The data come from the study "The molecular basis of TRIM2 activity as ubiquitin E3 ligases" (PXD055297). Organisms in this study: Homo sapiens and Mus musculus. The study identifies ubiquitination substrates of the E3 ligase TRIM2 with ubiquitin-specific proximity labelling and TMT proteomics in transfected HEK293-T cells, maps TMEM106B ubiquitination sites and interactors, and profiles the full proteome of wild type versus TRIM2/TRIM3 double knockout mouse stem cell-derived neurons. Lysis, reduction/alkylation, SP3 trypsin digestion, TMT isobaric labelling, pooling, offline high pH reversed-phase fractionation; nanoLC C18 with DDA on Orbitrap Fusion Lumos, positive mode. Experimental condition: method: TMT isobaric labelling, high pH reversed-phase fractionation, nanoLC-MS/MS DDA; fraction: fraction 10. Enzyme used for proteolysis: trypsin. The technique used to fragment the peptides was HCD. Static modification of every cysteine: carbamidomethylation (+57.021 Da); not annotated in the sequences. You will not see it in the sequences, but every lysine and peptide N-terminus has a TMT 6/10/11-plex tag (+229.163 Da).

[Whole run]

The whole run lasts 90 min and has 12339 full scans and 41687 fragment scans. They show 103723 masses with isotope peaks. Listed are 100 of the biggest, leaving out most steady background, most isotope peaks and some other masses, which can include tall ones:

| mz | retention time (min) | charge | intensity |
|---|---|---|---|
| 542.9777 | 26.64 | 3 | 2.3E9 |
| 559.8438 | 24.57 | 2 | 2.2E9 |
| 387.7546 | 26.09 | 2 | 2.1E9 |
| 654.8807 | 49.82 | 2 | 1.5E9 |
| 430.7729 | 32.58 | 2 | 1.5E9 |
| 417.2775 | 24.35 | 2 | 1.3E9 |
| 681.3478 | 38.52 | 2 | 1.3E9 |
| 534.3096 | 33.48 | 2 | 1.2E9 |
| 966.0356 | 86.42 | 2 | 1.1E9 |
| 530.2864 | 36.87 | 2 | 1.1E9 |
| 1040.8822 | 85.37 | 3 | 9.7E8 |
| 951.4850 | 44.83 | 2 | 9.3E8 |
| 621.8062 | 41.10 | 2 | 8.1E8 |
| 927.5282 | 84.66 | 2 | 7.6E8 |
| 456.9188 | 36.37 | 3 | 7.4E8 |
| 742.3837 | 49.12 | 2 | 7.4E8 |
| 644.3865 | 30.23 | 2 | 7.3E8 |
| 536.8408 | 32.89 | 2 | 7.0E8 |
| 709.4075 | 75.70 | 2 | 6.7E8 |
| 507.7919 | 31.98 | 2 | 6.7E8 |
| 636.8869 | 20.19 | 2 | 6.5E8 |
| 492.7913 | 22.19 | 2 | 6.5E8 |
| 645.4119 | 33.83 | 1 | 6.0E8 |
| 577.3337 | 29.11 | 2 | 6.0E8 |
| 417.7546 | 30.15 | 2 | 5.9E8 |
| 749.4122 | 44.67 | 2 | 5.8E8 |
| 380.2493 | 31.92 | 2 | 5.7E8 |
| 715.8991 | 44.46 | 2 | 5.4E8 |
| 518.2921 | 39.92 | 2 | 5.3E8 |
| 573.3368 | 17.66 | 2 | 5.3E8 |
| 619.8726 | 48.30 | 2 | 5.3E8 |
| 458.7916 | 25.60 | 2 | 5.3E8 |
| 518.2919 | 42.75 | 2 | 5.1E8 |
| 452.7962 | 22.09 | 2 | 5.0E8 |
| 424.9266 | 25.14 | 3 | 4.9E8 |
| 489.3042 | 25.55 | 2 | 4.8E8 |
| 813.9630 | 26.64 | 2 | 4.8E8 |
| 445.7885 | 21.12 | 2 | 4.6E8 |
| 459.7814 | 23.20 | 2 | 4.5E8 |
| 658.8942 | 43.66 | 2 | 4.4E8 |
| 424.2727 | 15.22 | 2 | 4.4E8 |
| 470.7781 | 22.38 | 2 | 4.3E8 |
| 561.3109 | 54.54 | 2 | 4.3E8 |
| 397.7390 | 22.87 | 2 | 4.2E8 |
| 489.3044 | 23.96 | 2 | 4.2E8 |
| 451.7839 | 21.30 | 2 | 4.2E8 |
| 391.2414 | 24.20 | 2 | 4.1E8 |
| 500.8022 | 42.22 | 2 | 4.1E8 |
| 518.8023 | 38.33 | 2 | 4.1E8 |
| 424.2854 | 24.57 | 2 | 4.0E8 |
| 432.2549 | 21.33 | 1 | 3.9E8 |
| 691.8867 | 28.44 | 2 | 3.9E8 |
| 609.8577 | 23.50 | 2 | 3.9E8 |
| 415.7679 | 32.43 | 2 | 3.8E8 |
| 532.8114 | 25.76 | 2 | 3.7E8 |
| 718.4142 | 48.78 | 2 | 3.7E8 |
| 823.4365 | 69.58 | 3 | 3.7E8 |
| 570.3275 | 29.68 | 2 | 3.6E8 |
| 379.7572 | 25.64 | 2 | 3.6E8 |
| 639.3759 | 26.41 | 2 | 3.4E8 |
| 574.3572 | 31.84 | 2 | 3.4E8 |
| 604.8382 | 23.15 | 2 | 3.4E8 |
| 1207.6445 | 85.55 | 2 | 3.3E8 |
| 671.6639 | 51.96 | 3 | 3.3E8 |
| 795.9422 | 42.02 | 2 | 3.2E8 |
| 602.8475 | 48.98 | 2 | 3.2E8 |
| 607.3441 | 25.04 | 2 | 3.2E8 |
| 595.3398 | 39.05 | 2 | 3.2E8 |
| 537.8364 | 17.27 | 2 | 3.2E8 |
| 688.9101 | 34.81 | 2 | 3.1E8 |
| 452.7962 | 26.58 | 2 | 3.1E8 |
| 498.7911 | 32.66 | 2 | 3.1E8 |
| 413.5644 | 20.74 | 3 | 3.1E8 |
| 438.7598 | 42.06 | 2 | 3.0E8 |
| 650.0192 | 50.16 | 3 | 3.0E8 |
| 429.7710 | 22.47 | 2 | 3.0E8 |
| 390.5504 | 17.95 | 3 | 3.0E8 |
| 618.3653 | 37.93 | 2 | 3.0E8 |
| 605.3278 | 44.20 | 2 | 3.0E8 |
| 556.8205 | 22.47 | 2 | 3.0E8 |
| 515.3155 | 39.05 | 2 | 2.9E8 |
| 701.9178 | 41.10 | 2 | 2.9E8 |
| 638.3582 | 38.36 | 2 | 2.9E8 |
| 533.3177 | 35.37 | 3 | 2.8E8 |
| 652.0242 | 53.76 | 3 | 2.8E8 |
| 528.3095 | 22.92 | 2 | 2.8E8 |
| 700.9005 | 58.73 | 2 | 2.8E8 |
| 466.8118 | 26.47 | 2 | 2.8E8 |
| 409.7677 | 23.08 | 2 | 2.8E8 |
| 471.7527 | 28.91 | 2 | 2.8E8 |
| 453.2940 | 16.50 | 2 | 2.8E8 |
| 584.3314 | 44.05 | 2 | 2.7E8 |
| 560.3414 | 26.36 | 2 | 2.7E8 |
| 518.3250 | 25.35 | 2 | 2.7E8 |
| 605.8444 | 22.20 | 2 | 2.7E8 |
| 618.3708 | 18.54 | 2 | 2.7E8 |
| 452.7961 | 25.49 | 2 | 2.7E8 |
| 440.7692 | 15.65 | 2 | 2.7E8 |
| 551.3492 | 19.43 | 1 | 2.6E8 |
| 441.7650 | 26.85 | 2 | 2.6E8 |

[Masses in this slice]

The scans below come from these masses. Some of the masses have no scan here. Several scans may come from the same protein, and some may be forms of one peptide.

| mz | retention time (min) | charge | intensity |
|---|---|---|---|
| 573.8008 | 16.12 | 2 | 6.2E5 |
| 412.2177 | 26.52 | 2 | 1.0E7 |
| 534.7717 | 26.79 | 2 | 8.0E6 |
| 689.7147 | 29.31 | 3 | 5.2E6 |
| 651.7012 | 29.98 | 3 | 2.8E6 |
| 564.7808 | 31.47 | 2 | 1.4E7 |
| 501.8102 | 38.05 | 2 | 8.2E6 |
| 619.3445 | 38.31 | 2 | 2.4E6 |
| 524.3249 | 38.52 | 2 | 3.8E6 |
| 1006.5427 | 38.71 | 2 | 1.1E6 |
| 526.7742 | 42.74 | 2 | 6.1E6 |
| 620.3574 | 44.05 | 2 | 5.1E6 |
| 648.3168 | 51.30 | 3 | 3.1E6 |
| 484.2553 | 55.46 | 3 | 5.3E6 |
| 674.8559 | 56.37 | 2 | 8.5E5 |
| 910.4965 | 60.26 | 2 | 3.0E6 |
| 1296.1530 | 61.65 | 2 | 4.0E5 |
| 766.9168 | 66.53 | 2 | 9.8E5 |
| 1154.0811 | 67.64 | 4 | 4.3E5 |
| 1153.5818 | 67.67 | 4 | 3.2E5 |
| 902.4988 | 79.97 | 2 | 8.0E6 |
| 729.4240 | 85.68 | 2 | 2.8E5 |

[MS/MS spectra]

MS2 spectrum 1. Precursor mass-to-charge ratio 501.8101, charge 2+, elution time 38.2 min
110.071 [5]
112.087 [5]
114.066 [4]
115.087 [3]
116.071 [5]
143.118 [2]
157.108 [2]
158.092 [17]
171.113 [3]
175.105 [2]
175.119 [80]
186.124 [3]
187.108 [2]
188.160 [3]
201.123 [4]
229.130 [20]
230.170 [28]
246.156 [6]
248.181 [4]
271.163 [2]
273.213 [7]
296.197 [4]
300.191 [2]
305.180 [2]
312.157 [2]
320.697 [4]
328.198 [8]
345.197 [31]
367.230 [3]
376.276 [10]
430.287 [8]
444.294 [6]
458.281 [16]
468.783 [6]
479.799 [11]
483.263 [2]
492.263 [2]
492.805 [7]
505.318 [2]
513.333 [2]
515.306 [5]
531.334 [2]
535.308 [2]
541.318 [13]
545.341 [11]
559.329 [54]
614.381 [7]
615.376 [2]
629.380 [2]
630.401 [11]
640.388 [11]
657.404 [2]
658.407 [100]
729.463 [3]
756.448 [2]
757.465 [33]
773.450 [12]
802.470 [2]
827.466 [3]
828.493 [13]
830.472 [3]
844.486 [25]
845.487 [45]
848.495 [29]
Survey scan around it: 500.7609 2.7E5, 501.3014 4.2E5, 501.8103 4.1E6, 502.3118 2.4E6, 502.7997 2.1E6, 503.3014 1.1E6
Assigned peaks: 175.119: y(1) | 559.329: b(3) | 757.465: b(5) | 345.197: b(1) | 230.170: intact tag | 229.130: y(2)-NH3 | 158.092: y(1)-NH3 | 458.281: b(2) | 541.318: b(3)-H2O | 640.388: b(4)-H2O | 545.341: y(5) | 430.287: a(2) | 328.198: y(3)-NH3 | 492.805: precursor-H2O++ | 246.156: y(2) | 444.294: y(4) | 112.087: Imm-R-NH3 | 201.123: internal TV | 171.113: internal VA | 157.108: y(1)-H2O | 531.334: a(3) | 300.191: internal TVV | 143.118: internal VA-CO
Call: DITVVAR (prob. 95%)

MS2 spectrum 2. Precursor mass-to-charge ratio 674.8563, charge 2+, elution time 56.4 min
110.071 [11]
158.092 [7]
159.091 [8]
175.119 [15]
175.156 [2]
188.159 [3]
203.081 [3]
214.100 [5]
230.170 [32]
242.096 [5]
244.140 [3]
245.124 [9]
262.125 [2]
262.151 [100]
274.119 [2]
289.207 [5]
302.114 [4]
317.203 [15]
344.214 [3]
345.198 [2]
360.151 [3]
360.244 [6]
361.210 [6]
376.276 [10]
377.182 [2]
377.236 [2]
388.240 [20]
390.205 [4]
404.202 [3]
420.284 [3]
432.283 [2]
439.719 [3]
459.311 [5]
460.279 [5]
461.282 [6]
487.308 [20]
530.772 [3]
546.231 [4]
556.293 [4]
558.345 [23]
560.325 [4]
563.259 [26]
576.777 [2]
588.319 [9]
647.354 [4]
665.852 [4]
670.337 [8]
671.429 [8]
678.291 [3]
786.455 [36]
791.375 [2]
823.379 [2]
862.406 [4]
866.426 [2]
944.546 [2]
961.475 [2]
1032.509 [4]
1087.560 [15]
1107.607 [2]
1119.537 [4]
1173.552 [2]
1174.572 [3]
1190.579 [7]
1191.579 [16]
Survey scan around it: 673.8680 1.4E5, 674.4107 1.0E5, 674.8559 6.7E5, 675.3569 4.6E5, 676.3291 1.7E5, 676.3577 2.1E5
Assigned peaks: 262.151: y(2) | 786.455: b(6) | 230.170: intact tag | 563.259: y(4) | 558.345: b(4) | 388.240: b(2) | 487.308: b(3) | 317.203: b(1) | 175.119: y(1) | 1087.560: b(8) | 245.124: y(2)-NH3 | 159.091: Imm-W | 671.429: b(5) | 158.092: y(1)-NH3 | 360.244: a(2) | 459.311: a(3) | 289.207: a(1) | 862.406: y(7) | 1032.509: y(9) | 546.231: y(4)-NH3 | 302.114: internal DW | 665.852: precursor-H2O++ | 360.151: y(3)-NH3 | 244.140: y(2)-H2O | 678.291: y(5) | 274.119: internal DW-CO | 961.475: y(8) | 791.375: y(6) | 377.182: y(3)
Call: SAVALDWDSR (prob. 99%)

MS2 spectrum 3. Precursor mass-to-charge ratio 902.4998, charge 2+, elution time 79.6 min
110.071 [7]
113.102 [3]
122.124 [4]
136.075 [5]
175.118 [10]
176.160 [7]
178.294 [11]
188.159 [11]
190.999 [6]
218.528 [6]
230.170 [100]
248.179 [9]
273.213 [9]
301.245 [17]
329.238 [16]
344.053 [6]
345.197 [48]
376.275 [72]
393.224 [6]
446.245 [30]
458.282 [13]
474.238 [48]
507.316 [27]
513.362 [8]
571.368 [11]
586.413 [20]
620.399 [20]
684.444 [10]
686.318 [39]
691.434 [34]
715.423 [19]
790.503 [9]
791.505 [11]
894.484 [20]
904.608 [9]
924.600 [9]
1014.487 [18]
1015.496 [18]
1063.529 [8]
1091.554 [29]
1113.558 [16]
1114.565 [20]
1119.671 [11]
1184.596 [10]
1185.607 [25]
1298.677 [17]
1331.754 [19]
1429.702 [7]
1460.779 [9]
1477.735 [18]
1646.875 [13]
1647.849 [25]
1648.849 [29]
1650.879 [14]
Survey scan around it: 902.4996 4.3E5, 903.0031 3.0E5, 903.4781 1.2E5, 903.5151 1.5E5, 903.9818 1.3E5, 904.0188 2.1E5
Assigned peaks: 230.170: intact tag | 376.275: y(1) | 474.238: b(2) | 345.197: b(1) | 686.318: b(4) | 691.434: y(4) | 446.245: a(2) | 507.316: y(2) | 620.399: y(3) | 1114.565: b(8) iso1 | 1015.496: b(7) iso1 | 1014.487: b(7) | 1113.558: b(8) | 1184.596: b(9) | 790.503: y(5)
Call: DEPDTNLVALMK (prob. 99%)

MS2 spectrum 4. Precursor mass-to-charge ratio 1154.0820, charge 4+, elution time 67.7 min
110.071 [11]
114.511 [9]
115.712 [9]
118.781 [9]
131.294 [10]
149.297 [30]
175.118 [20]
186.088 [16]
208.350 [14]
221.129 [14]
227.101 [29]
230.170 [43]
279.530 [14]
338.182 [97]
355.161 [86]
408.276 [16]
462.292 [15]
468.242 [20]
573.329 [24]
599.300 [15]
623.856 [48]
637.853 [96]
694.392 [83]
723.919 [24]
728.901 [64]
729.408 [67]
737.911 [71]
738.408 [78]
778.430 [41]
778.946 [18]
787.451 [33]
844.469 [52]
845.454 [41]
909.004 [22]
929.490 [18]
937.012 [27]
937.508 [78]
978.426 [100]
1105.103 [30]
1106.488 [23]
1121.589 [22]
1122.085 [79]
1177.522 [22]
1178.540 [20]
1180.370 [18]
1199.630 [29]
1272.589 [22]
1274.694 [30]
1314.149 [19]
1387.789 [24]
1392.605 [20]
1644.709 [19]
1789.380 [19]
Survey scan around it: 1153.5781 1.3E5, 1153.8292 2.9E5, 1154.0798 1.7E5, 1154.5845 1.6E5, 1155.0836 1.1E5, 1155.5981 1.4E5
Assigned peaks: 978.426: y(8) | 338.182: y(2) | 637.853: b(7)++ | 355.161: internal PEQ | 694.392: b(8)++ | 738.408: b(9)++ iso1 | 937.508: b(14)++ iso1 | 737.911: b(9)++ | 729.408: b(9)-NH3++ | 728.901: b(9)-H2O++ | 844.469: b(11)++ | 230.170: intact tag | 778.430: b(10)-H2O++ | 787.451: b(10)++ | 1274.694: b(7) | 227.101: internal PE | 937.012: b(14)++ | 573.329: b(6)++ | 1387.789: b(8) | 1106.488: y(9) | 1177.522: y(10) | 468.242: internal IPEQ | 175.118: y(1) | 1392.605: y(12) | 1644.709: y(14) | 778.946: b(10)-NH3++ | 408.276: b(3)++ | 186.088: internal NA | 110.071: Imm-H
Call: VKEENSEISVNAGGIPEQIQSLSVHDSQAQPNANEDYR at M+2 (prob. 90%)

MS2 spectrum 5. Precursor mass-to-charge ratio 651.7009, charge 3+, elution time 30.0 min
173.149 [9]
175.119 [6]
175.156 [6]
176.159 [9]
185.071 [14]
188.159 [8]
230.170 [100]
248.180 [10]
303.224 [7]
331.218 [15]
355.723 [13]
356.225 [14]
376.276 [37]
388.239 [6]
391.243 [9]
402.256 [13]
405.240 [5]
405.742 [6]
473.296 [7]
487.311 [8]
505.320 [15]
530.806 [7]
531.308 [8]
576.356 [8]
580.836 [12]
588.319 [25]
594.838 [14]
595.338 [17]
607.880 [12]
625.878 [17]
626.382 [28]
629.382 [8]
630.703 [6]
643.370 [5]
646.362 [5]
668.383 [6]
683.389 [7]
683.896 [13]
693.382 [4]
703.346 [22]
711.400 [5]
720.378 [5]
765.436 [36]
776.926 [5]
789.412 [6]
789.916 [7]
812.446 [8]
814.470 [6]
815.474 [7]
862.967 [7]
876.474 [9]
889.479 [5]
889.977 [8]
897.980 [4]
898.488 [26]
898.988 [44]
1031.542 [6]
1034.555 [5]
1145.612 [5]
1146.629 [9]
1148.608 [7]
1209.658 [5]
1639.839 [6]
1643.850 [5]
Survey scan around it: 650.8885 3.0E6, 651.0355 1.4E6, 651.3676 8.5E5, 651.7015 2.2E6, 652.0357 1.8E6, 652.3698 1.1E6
Assigned peaks: 230.170: intact tag | 376.276: y(1) | 765.436: y(4) | 588.319: b(4) | 703.346: b(5) | 595.338: b(7)++ iso1 | 625.878: y(6)++ | 505.320: y(2) | 331.218: b(1) | 594.838: b(7)++ | 402.256: b(2) | 876.474: y(5)-NH3 | 487.311: y(2)-H2O | 531.308: b(6)++ iso1 | 683.389: y(7)++ | 303.224: a(1) | 473.296: b(3) | 789.916: b(10)++ iso1 | 530.806: b(6)++ | 789.412: b(10)++ | 668.383: y(3) | 643.370: b(8)++
Call: TAADDKQPYEK (prob. 99%)

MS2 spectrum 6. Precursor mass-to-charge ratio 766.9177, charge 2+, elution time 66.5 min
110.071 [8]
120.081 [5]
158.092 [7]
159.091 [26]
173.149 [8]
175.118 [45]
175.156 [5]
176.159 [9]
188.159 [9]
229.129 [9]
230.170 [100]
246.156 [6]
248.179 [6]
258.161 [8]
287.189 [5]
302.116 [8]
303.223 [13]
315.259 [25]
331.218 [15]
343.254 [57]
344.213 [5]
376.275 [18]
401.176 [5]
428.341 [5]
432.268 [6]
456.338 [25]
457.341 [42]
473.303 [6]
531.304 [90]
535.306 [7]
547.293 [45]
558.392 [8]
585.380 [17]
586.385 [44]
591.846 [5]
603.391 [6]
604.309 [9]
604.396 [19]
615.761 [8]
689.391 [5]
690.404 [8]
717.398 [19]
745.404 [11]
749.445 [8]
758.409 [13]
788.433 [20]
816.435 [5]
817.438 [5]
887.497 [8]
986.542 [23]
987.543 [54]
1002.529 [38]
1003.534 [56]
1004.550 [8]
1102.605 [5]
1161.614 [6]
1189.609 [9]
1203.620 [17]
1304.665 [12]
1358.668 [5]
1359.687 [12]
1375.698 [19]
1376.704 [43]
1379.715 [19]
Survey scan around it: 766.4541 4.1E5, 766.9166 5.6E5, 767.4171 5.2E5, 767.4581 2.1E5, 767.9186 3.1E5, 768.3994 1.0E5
Assigned peaks: 230.170: intact tag | 531.304: y(4) | 175.118: y(1) | 547.293: b(3) | 1002.529: b(8) | 159.091: Imm-W | 986.542: y(9) | 788.433: b(6) | 717.398: b(5) | 331.218: b(1) | 303.223: a(1) | 758.409: precursor-NH3++ | 745.404: y(6) | 229.129: y(2)-NH3 | 604.309: b(4) | 887.497: b(7) | 158.092: y(1)-NH3 | 246.156: y(2) | 432.268: b(2) | 816.435: y(7)
Call: TTDGLAVDWVAR (prob. 99%)

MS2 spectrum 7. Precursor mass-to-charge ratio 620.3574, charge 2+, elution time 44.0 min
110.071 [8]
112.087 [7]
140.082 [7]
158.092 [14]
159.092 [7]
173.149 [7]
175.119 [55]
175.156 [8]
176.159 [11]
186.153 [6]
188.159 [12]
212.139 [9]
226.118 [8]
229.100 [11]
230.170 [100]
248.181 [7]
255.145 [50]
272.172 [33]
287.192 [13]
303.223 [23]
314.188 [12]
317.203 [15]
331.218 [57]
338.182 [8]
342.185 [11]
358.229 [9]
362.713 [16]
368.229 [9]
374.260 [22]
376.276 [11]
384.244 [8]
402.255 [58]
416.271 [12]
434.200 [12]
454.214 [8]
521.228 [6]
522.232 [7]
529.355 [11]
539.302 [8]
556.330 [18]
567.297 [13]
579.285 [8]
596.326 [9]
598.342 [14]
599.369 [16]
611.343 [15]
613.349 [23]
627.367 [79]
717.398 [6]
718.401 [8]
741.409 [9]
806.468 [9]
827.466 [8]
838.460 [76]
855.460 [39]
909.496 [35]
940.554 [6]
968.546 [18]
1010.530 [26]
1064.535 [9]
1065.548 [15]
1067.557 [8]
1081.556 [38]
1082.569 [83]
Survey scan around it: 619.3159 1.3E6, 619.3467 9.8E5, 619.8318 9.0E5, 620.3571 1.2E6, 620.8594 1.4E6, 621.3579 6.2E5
Assigned peaks: 230.170: intact tag | 627.367: b(5) | 838.460: y(8) | 402.255: b(2) | 331.218: b(1) | 175.119: y(1) | 255.145: y(2)-NH3 | 855.460: b(7) | 909.496: y(9) | 272.172: y(2) | 613.349: y(5) | 303.223: a(1) | 374.260: a(2) | 556.330: b(4) | 968.546: b(8) | 599.369: a(5) | 158.092: y(1)-NH3 | 567.297: internal PGAPML | 229.100: internal PM | 342.185: internal PML | 596.326: y(5)-NH3 | 368.229: y(3)-NH3 | 741.409: y(7) | 454.214: internal PGAPM | 384.244: b(2)-H2O | 226.118: internal APG | 827.466: a(7) | 112.087: Imm-R-NH3 | 940.554: a(8)
Call: TAPGAPMLPR (prob. 99%)

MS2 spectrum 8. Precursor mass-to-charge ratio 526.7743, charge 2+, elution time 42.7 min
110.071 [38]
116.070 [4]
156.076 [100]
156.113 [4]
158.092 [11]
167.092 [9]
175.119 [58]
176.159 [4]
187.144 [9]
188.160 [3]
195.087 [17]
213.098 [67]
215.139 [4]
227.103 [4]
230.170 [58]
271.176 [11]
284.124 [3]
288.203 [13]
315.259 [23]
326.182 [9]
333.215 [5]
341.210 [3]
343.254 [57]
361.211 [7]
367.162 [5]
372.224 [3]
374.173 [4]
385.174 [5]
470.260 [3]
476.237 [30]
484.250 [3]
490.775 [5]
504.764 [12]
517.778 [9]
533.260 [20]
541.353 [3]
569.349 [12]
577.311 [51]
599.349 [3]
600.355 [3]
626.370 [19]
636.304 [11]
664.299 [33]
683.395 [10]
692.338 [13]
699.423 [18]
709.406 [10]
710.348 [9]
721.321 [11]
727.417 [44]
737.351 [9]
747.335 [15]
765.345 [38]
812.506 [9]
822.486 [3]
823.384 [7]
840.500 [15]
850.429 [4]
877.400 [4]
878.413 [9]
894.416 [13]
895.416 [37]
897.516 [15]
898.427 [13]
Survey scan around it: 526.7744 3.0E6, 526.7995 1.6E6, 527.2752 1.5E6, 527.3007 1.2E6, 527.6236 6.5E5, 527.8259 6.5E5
Assigned peaks: 175.119: y(1) | 230.170: intact tag | 577.311: y(5) | 765.345: b(5) | 664.299: b(4) | 476.237: b(2) | 533.260: b(3) | 747.335: b(5)-H2O | 288.203: y(2) | 692.338: y(6) | 271.176: y(2)-NH3 | 158.092: y(1)-NH3 | 636.304: a(4) | 737.351: a(5) | 361.211: b(1) | 333.215: a(1) | 372.224: y(3)-NH3
Call: MDGMTIR (prob. 99%)

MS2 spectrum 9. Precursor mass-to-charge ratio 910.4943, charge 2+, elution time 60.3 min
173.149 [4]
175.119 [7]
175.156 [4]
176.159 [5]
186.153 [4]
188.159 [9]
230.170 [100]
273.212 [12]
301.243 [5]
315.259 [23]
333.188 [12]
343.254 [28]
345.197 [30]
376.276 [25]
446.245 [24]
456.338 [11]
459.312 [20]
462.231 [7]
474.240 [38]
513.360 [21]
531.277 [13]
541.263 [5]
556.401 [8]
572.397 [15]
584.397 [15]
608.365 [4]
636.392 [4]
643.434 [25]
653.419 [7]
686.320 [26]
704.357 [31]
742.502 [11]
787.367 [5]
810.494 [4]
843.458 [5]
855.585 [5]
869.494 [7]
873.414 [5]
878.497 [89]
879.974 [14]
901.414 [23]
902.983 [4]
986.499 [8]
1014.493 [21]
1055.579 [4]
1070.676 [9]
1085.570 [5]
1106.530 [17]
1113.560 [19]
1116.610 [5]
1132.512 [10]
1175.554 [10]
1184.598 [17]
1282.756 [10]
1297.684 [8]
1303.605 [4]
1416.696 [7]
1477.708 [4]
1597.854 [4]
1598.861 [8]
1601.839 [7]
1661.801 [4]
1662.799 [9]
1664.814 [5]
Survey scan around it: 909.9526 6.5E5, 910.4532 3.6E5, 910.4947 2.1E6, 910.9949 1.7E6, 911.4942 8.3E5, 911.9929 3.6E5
Relative to scan 3, the neutral mass is about 15.99 Da heavier. The peaks in common include that scan's b(1), b(2), b(4), b(7), b(8), b(9) and y(1). Moved by the same mass: scan 3's y(3) to 636.392.
Assigned peaks: 230.170: intact tag | 878.497: precursor-CH4SO++ | 474.240: b(2) | 345.197: b(1) | 686.320: b(4) | 643.434: y(4)-CH4SO | 376.276: y(1) | 446.245: a(2) | 901.414: b(6) | 1014.493: b(7) | 459.312: y(2)-CH4SO | 1113.560: b(8) | 1184.598: b(9) | 572.397: y(3)-CH4SO | 742.502: y(5)-CH4SO | 1282.756: y(10)-CH4SO | 1070.676: y(8)-CH4SO | 1297.684: b(10) | 986.499: a(7) | 787.367: b(5) | 1085.570: a(8) | 541.263: internal PDTNL | 855.585: y(6)-CH4SO | 873.414: a(6) | 636.392: y(3)
Call: DEPDTNLVALM(ox)K (prob. 99%)

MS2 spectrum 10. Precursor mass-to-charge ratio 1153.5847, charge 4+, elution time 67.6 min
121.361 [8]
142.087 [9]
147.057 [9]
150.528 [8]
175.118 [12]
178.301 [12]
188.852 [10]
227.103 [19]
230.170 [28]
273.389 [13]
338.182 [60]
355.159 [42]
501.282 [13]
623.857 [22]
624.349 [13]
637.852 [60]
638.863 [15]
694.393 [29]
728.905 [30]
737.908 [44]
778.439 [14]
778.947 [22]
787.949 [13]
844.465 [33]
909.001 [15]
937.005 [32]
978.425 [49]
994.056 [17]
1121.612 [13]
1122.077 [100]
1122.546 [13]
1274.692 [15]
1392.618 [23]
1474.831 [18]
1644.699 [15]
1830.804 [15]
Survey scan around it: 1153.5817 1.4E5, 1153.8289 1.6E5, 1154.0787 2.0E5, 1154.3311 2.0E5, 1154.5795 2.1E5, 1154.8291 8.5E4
Assigned peaks: 637.852: b(7)++ | 338.182: y(2) | 978.425: y(8) | 737.908: b(9)++ | 355.159: internal PEQ | 844.465: b(11)++ | 937.005: b(14)++ | 728.905: b(9)-H2O++ | 694.393: b(8)++ | 230.170: intact tag | 1392.618: y(12) | 778.947: b(10)-H2O++ iso1 | 227.103: internal PE | 1274.692: b(7) | 1830.804: y(16) | 1644.699: y(14) | 778.439: b(10)-H2O++ | 175.118: y(1)
Call: VKEENSEISVNAGGIPEQIQSLSVHDSQAQPNANEDYR (prob. 90%)

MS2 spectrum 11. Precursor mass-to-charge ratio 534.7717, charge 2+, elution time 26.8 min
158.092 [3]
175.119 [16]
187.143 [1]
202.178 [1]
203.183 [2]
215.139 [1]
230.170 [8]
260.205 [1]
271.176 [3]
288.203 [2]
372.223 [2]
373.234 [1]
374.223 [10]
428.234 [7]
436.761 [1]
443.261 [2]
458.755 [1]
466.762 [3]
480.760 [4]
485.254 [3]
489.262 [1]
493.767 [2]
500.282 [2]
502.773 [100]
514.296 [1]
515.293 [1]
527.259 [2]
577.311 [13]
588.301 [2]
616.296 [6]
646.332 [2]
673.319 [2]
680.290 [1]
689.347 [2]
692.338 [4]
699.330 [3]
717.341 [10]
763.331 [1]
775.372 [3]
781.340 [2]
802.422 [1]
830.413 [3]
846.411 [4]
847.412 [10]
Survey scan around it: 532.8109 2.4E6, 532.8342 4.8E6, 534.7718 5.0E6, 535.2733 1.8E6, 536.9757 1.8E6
Against scan 8, this peptide measures about 15.99 Da heavier. Shared peaks include scan 8's y(1), y(2), y(5) and y(6). Shifted by that mass: that scan's b(4) to 680.290, b(5) to 781.340.
Assigned peaks: 502.773: precursor-CH4SO++ | 175.119: y(1) | 577.311: y(5) | 717.341: b(5)-CH4SO | 230.170: intact tag | 428.234: b(2)-CH4SO | 616.296: b(4)-CH4SO | 692.338: y(6) | 271.176: y(2)-NH3 | 485.254: b(3)-CH4SO | 158.092: y(1)-NH3 | 781.340: b(5) | 288.203: y(2) | 372.223: y(3)-NH3 | 680.290: b(4) | 763.331: b(5)-H2O
Call: M(ox)DGMTIR (prob. 99%)

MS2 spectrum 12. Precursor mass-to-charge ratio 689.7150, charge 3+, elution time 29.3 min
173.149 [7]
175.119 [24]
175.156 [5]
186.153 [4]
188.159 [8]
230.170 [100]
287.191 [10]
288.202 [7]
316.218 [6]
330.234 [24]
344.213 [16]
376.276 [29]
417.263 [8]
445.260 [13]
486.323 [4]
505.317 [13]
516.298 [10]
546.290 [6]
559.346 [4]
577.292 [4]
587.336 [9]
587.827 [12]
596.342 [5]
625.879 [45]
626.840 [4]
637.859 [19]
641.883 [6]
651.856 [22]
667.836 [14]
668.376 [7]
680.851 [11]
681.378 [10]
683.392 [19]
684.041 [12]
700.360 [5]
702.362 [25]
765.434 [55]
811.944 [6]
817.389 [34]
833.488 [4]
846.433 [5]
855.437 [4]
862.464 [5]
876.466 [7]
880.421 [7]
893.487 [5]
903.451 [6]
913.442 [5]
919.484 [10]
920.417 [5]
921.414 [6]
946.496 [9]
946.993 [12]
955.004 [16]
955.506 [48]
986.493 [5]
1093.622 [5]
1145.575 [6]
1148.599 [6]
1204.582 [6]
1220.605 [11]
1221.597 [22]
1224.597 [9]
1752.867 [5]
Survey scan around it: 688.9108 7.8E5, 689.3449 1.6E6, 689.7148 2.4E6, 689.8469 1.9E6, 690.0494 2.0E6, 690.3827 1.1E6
Against scan 5, this peptide measures about 114.04 Da heavier. Shared peaks include scan 5's y(1), y(2), y(3), y(4), y(6)++ and y(7)++. Moved by the same mass: that scan's b(1) to 445.260 (b(2) here), b(2) to 516.298 (b(3) here), b(3) to 587.336 (b(4) here), b(4) to 702.362 (b(5) here), b(5) to 817.389 (b(6) here).
Assigned peaks: 230.170: intact tag | 765.434: y(4) | 625.879: y(6)++ | 817.389: b(6) | 376.276: y(1) | 702.362: b(5) | 651.856: b(8)++ | 683.392: y(7)++ | 344.213: b(1) | 505.317: y(2) | 445.260: b(2) | 587.827: b(7)++ | 684.041: precursor-NH3+++ | 516.298: b(3) | 587.336: b(4) | 417.263: a(2) | 668.376: y(3) | 876.466: y(5)-NH3 | 811.944: y(10)++ | 316.218: a(1) | 893.487: y(5) | 862.464: y(11)++ | 846.433: b(11)++ | 486.323: internal KQ
Call: NTAADDKQPYEK (prob. 99%)

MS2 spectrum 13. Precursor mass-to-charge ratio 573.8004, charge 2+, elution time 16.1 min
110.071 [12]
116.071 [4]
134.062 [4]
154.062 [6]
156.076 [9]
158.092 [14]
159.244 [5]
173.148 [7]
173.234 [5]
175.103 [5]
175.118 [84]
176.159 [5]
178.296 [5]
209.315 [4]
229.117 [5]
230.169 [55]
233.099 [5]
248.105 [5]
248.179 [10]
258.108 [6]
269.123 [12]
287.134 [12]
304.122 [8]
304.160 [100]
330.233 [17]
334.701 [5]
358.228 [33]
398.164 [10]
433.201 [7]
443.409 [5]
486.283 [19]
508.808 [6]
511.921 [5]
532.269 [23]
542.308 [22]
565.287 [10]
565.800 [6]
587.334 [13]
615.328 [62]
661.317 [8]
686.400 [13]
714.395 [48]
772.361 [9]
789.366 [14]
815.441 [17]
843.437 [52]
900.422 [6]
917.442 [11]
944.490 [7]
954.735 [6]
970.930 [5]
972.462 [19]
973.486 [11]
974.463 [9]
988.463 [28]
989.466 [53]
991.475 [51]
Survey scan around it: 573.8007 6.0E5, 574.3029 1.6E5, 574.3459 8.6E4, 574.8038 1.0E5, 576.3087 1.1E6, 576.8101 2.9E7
Assigned peaks: 304.160: y(2) | 175.118: y(1) | 615.328: b(3) | 230.169: intact tag | 843.437: b(5) | 714.395: b(4) | 358.228: b(1) | 532.269: y(4) | 486.283: b(2) | 330.233: a(1) | 815.441: a(5) | 789.366: y(6) | 158.092: y(1)-NH3 | 587.334: a(3) | 686.400: a(4) | 287.134: y(2)-NH3 | 565.287: precursor-NH3++ | 661.317: y(5) | 433.201: y(3) | 258.108: internal QE | 229.117: internal EV
Call: QQEVEER (prob. 99%)

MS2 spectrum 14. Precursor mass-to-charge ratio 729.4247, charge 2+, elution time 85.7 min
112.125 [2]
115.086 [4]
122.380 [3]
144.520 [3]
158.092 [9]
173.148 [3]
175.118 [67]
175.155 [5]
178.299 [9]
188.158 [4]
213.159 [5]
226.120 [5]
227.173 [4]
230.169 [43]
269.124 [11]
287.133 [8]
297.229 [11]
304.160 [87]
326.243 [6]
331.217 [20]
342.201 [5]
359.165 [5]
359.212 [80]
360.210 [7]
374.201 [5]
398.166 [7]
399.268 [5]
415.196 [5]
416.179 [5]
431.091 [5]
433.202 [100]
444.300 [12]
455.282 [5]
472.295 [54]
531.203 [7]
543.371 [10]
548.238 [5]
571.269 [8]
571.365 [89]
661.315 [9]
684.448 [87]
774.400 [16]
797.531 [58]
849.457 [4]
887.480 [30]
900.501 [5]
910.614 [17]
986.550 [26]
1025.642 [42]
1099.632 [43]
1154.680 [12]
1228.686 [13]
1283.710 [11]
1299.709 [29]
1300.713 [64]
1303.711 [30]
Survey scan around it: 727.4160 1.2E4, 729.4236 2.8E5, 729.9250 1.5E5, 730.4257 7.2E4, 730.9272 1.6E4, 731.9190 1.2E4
Assigned peaks: 433.202: y(3) | 571.365: b(3) | 304.160: y(2) | 684.448: b(4) | 359.212: b(1) | 175.118: y(1) | 797.531: b(5) | 472.295: b(2) | 230.169: intact tag | 1099.632: y(9) | 1025.642: b(7) | 887.480: y(7) | 986.550: y(8) | 331.217: a(1) | 910.614: b(6) | 774.400: y(6) | 1154.680: b(8) | 444.300: a(2) | 543.371: a(3) | 661.315: y(5) | 158.092: y(1)-NH3 | 287.133: y(2)-NH3 | 531.203: y(4)-NH3 | 326.243: internal LVL | 213.159: internal LV | 415.196: y(3)-H2O | 342.201: internal LLD | 455.282: internal LLLD | 416.179: y(3)-NH3 | 227.173: internal LL
Call: ELVLLLDEER (prob. 99%)

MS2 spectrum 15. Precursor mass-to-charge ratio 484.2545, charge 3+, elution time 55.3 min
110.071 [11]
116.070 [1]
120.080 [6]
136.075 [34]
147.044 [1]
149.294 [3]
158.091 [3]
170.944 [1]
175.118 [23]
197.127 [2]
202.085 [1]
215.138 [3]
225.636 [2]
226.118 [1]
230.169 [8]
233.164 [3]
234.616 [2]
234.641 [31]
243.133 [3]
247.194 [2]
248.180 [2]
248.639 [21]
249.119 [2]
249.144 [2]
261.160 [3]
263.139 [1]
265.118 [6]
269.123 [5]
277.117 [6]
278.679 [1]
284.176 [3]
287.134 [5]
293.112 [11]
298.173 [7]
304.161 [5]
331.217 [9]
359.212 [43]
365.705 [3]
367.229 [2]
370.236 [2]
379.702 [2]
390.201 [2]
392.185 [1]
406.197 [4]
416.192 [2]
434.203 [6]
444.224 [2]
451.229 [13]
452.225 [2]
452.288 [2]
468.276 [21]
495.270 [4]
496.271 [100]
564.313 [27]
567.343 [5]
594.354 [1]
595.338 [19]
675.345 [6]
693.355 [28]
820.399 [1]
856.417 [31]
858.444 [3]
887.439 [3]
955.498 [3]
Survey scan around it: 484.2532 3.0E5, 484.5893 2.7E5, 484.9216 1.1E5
Assigned peaks: 496.271: b(2) | 359.212: b(1) | 136.075: Imm-Y | 856.417: y(6) | 693.355: y(5) | 564.313: y(4) | 175.118: y(1) | 468.276: a(2) | 248.639: b(2)++ | 595.338: b(3) | 451.229: y(3) | 110.071: Imm-H | 293.112: internal YE | 331.217: a(1) | 230.169: intact tag | 298.173: b(3)++ | 277.117: internal FE | 120.080: Imm-F | 675.345: y(5)-H2O | 265.118: internal YE-CO | 434.203: y(3)-NH3 | 567.343: a(3) | 287.134: y(2)-NH3 | 304.161: y(2) | 406.197: internal YEL | 261.160: internal LF | 158.091: y(1)-NH3 | 243.133: internal EL | 215.138: internal EL-CO | 887.439: b(5) | 233.164: internal LF-CO | 444.224: b(5)++ | 379.702: b(4)++ | 390.201: internal ELF | 263.139: internal VY | 226.118: y(3)++
Call: EHVYELFER (prob. 99%)

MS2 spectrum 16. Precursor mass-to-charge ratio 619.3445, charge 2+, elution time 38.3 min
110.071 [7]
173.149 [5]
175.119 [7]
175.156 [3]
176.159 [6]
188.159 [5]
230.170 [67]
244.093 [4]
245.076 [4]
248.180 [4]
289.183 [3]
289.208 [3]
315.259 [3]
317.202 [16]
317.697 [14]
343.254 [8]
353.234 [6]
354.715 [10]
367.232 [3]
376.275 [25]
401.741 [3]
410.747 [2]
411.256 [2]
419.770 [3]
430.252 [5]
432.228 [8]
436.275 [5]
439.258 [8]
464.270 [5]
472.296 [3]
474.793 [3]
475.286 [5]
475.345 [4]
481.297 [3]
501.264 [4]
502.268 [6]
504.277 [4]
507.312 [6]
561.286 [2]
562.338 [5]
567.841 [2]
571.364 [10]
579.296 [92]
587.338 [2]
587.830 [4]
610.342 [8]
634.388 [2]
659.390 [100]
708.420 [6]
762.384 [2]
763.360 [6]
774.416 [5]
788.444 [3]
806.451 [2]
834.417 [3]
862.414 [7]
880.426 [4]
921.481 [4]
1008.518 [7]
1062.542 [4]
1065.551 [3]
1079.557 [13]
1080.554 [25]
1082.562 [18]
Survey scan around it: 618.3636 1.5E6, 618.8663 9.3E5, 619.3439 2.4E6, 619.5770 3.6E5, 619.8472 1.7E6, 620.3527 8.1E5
Assigned peaks: 659.390: y(4) | 579.296: b(3) | 230.170: intact tag | 376.275: y(1) | 317.202: b(1) | 610.342: precursor-H2O++ | 862.414: b(6) | 464.270: b(2) | 436.275: a(2) | 562.338: y(3) | 774.416: y(5) | 921.481: y(6) | 289.208: a(1) | 834.417: a(6) | 561.286: b(3)-H2O
Call: SFDPGEK (prob. 95%)

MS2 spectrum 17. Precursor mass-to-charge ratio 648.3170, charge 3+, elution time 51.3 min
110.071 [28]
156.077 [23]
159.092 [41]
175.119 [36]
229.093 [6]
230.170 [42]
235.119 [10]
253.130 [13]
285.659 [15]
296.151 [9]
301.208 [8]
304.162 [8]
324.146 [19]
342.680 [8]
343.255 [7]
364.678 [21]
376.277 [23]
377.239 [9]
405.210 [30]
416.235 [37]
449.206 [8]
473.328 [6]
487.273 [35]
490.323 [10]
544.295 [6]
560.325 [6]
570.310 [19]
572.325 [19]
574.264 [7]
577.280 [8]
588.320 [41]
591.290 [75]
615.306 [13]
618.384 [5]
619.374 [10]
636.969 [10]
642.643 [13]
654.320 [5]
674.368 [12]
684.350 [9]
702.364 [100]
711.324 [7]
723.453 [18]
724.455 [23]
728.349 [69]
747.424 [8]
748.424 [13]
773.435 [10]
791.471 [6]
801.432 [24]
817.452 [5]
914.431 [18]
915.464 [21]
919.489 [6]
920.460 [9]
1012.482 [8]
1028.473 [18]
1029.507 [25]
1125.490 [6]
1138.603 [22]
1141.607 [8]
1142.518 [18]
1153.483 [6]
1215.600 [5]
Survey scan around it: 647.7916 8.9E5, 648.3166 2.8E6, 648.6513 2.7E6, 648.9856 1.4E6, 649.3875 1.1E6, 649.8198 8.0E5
Assigned peaks: 702.364: b(5) | 591.290: y(4) | 728.349: y(5) | 230.170: intact tag | 159.092: Imm-W | 588.320: b(4) | 416.235: b(2) | 175.119: y(1) | 487.273: b(3) | 405.210: y(3) | 110.071: Imm-H | 801.432: b(6) | 364.678: y(5)++ | 570.310: b(4)-H2O | 324.146: internal WH | 1142.518: y(8) | 914.431: y(6) | 1028.473: y(7) | 642.643: precursor-NH3+++ | 674.368: a(5) | 773.435: a(6) | 296.151: y(4)++ | 684.350: b(5)-H2O | 304.162: y(2) | 449.206: y(6)-NH3++ | 301.208: b(1) | 574.264: y(4)-NH3 | 711.324: y(5)-NH3 | 1125.490: y(8)-NH3 | 560.325: a(4) | 229.093: internal NN | 1215.600: b(9)
Call: ADATNVNNWHWTER (prob. 99%)

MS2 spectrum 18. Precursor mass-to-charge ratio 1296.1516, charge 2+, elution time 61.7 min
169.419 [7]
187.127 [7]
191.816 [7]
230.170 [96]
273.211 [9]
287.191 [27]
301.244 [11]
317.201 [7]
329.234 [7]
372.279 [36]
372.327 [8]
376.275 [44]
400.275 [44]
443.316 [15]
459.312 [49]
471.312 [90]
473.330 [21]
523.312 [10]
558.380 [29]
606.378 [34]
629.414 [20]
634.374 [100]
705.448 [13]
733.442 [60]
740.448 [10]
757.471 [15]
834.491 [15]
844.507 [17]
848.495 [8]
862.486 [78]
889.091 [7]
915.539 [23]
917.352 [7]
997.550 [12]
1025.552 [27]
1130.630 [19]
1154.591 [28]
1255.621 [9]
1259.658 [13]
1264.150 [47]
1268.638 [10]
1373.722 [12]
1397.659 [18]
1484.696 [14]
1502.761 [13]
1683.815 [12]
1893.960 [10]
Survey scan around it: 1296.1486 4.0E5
Assigned peaks: 634.374: b(4) | 230.170: intact tag | 471.312: b(3) | 862.486: b(6) | 733.442: b(5) | 459.312: y(2)-CH4SO | 1264.150: precursor-CH4SO++ | 376.275: y(1) | 400.275: b(2) | 372.279: a(2) | 606.378: a(4) | 558.380: y(3)-CH4SO | 1154.591: b(8) | 1025.552: b(7) | 287.191: b(1) | 915.539: y(7)-CH4SO | 629.414: y(4)-CH4SO | 1130.630: y(9)-CH4SO | 844.507: y(6)-CH4SO | 834.491: a(6) | 757.471: y(5)-CH4SO | 443.316: a(3) | 1484.696: b(11) | 705.448: a(5) | 1502.761: y(12)-CH4SO | 1373.722: y(11)-CH4SO | 1683.815: b(13) | 997.550: a(7) | 1268.638: b(9) | 523.312: y(2)
Call: GLAYVEYENESQASQAVM(ox)K (prob. 99%)

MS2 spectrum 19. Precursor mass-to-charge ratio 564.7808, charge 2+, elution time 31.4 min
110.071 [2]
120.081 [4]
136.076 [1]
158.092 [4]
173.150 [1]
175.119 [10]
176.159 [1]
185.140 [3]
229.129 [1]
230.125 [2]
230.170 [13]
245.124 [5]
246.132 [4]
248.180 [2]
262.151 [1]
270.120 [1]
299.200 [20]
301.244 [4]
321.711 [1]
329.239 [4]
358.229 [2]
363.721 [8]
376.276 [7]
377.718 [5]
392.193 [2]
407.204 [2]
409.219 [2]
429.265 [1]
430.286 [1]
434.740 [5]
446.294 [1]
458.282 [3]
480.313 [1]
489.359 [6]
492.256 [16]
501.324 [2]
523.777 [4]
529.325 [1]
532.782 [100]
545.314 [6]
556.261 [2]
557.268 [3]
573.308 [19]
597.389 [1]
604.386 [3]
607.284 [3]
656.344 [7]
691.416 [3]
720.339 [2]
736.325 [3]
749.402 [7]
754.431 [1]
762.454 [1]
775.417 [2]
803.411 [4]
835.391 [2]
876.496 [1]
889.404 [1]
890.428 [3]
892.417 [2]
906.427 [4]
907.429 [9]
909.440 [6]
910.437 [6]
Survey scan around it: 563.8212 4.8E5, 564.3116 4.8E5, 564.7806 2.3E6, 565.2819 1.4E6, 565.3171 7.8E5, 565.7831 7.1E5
Assigned peaks: 573.308: b(3) | 230.170: intact tag | 175.119: y(1) | 545.314: a(3) | 245.124: y(2)-NH3 | 158.092: y(1)-NH3 | 458.282: b(2) | 407.204: y(3)-H2O | 556.261: y(4) | 430.286: a(2) | 270.120: y(4)-NH3++ | 136.076: Imm-Y | 262.151: y(2)
Call: DLDMYSR (prob. 80%)

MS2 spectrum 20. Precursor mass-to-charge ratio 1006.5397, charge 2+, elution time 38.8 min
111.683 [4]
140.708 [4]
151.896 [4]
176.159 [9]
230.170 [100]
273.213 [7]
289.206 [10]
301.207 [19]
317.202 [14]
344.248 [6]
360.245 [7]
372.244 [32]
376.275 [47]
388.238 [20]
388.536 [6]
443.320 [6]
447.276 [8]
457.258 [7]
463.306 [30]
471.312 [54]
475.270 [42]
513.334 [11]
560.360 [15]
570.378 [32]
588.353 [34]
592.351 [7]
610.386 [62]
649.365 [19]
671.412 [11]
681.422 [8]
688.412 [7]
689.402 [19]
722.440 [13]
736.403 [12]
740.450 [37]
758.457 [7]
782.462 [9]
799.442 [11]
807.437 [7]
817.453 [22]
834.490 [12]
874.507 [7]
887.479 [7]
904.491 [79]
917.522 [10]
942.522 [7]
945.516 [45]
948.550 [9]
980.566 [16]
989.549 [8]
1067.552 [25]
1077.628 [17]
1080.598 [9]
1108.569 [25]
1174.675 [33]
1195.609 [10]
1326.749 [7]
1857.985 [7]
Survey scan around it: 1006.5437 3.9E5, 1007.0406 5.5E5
Assigned peaks: 230.170: intact tag | 904.491: y(7) | 376.275: y(1) | 945.516: b(7) | 475.270: b(3) | 588.353: b(4) | 463.306: y(2) | 1067.552: y(8) | 817.453: b(6) | 388.238: b(2) | 689.402: b(5) | 649.365: y(4) | 560.360: a(4) | 317.202: b(1) | 736.403: y(5) | 799.442: b(6)-H2O | 1195.609: y(9) | 917.522: a(7) | 289.206: a(1) | 447.276: a(3) | 592.351: y(3) | 807.437: y(6) | 457.258: b(3)-H2O | 360.245: a(2)
Call: SASLTQQYPASGESK (prob. 99%)

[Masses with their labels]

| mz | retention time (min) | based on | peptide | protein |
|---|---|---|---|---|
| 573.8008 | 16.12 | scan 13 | QQEVEER | Sart3 (or a close relative) |
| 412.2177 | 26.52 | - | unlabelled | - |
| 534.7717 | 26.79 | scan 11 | M(ox)DGMTIR | Sart3 |
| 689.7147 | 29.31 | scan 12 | NTAADDKQPYEK | Hmgb1 |
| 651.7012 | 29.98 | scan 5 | TAADDKQPYEK | Hmgb1 |
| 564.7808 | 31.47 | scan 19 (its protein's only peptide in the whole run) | DLDMYSR (uncertain) | DNMBP, if the peptide is right (rests on one peptide) |
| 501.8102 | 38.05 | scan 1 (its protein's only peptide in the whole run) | DITVVAR | Tmeff1 (rests on one peptide) |
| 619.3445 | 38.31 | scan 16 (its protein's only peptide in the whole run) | SFDPGEK | Adnp2 (rests on one peptide) |
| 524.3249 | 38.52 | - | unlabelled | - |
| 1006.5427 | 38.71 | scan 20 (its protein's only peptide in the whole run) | SASLTQQYPASGESK | Trps1 (rests on one peptide) |
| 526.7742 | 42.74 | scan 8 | MDGMTIR | Sart3 |
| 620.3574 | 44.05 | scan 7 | TAPGAPMLPR | Sart3 |
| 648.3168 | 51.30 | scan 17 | ADATNVNNWHWTER | Ahsa1 |
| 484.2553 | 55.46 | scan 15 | EHVYELFER | Sart3 |
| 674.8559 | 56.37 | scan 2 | SAVALDWDSR | LRP4 |
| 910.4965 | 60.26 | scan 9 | DEPDTNLVALM(ox)K | Ahsa1 |
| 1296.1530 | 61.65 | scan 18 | GLAYVEYENESQASQAVM(ox)K | Sart3 |
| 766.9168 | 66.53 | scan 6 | TTDGLAVDWVAR | LRP4 |
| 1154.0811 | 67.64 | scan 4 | VKEENSEISVNAGGIPEQIQSLSVHDSQAQPNANEDYR at M+2 | Stk39 |
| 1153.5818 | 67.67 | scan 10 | VKEENSEISVNAGGIPEQIQSLSVHDSQAQPNANEDYR | Stk39 |
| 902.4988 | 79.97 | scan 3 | DEPDTNLVALMK | Ahsa1 |
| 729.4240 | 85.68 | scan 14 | ELVLLLDEER | Ccdc85c |

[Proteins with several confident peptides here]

- Scans 2 and 6: 2 peptides of Low-density lipoprotein receptor-related protein 4 (LRP4, O75096, Homo sapiens). These scans cover residues 774-783 and 1429-1440 of its 1905 residues.
- Scans 3, 9 and 17: 2 peptides of Activator of 90 kDa heat shock protein ATPase homolog 1 (Ahsa1, Q8BK64). These scans cover residues 17-30 and 126-137 of its 338 residues.
- Scans 5 and 12: 2 peptides of High mobility group protein B1 (Hmgb1, P63158). These scans cover residues 135-146 of its 215 residues.
- Scans 7, 8, 11, 13, 15 and 18: 5 peptides of Spliceosome associated factor 3, U4/U6 recycling protein (Sart3, Q9JLI8). These scans cover residues 168-176, 458-464, 842-867 and 891-900 of its 962 residues. 1 of the peptides could also come from a close relative.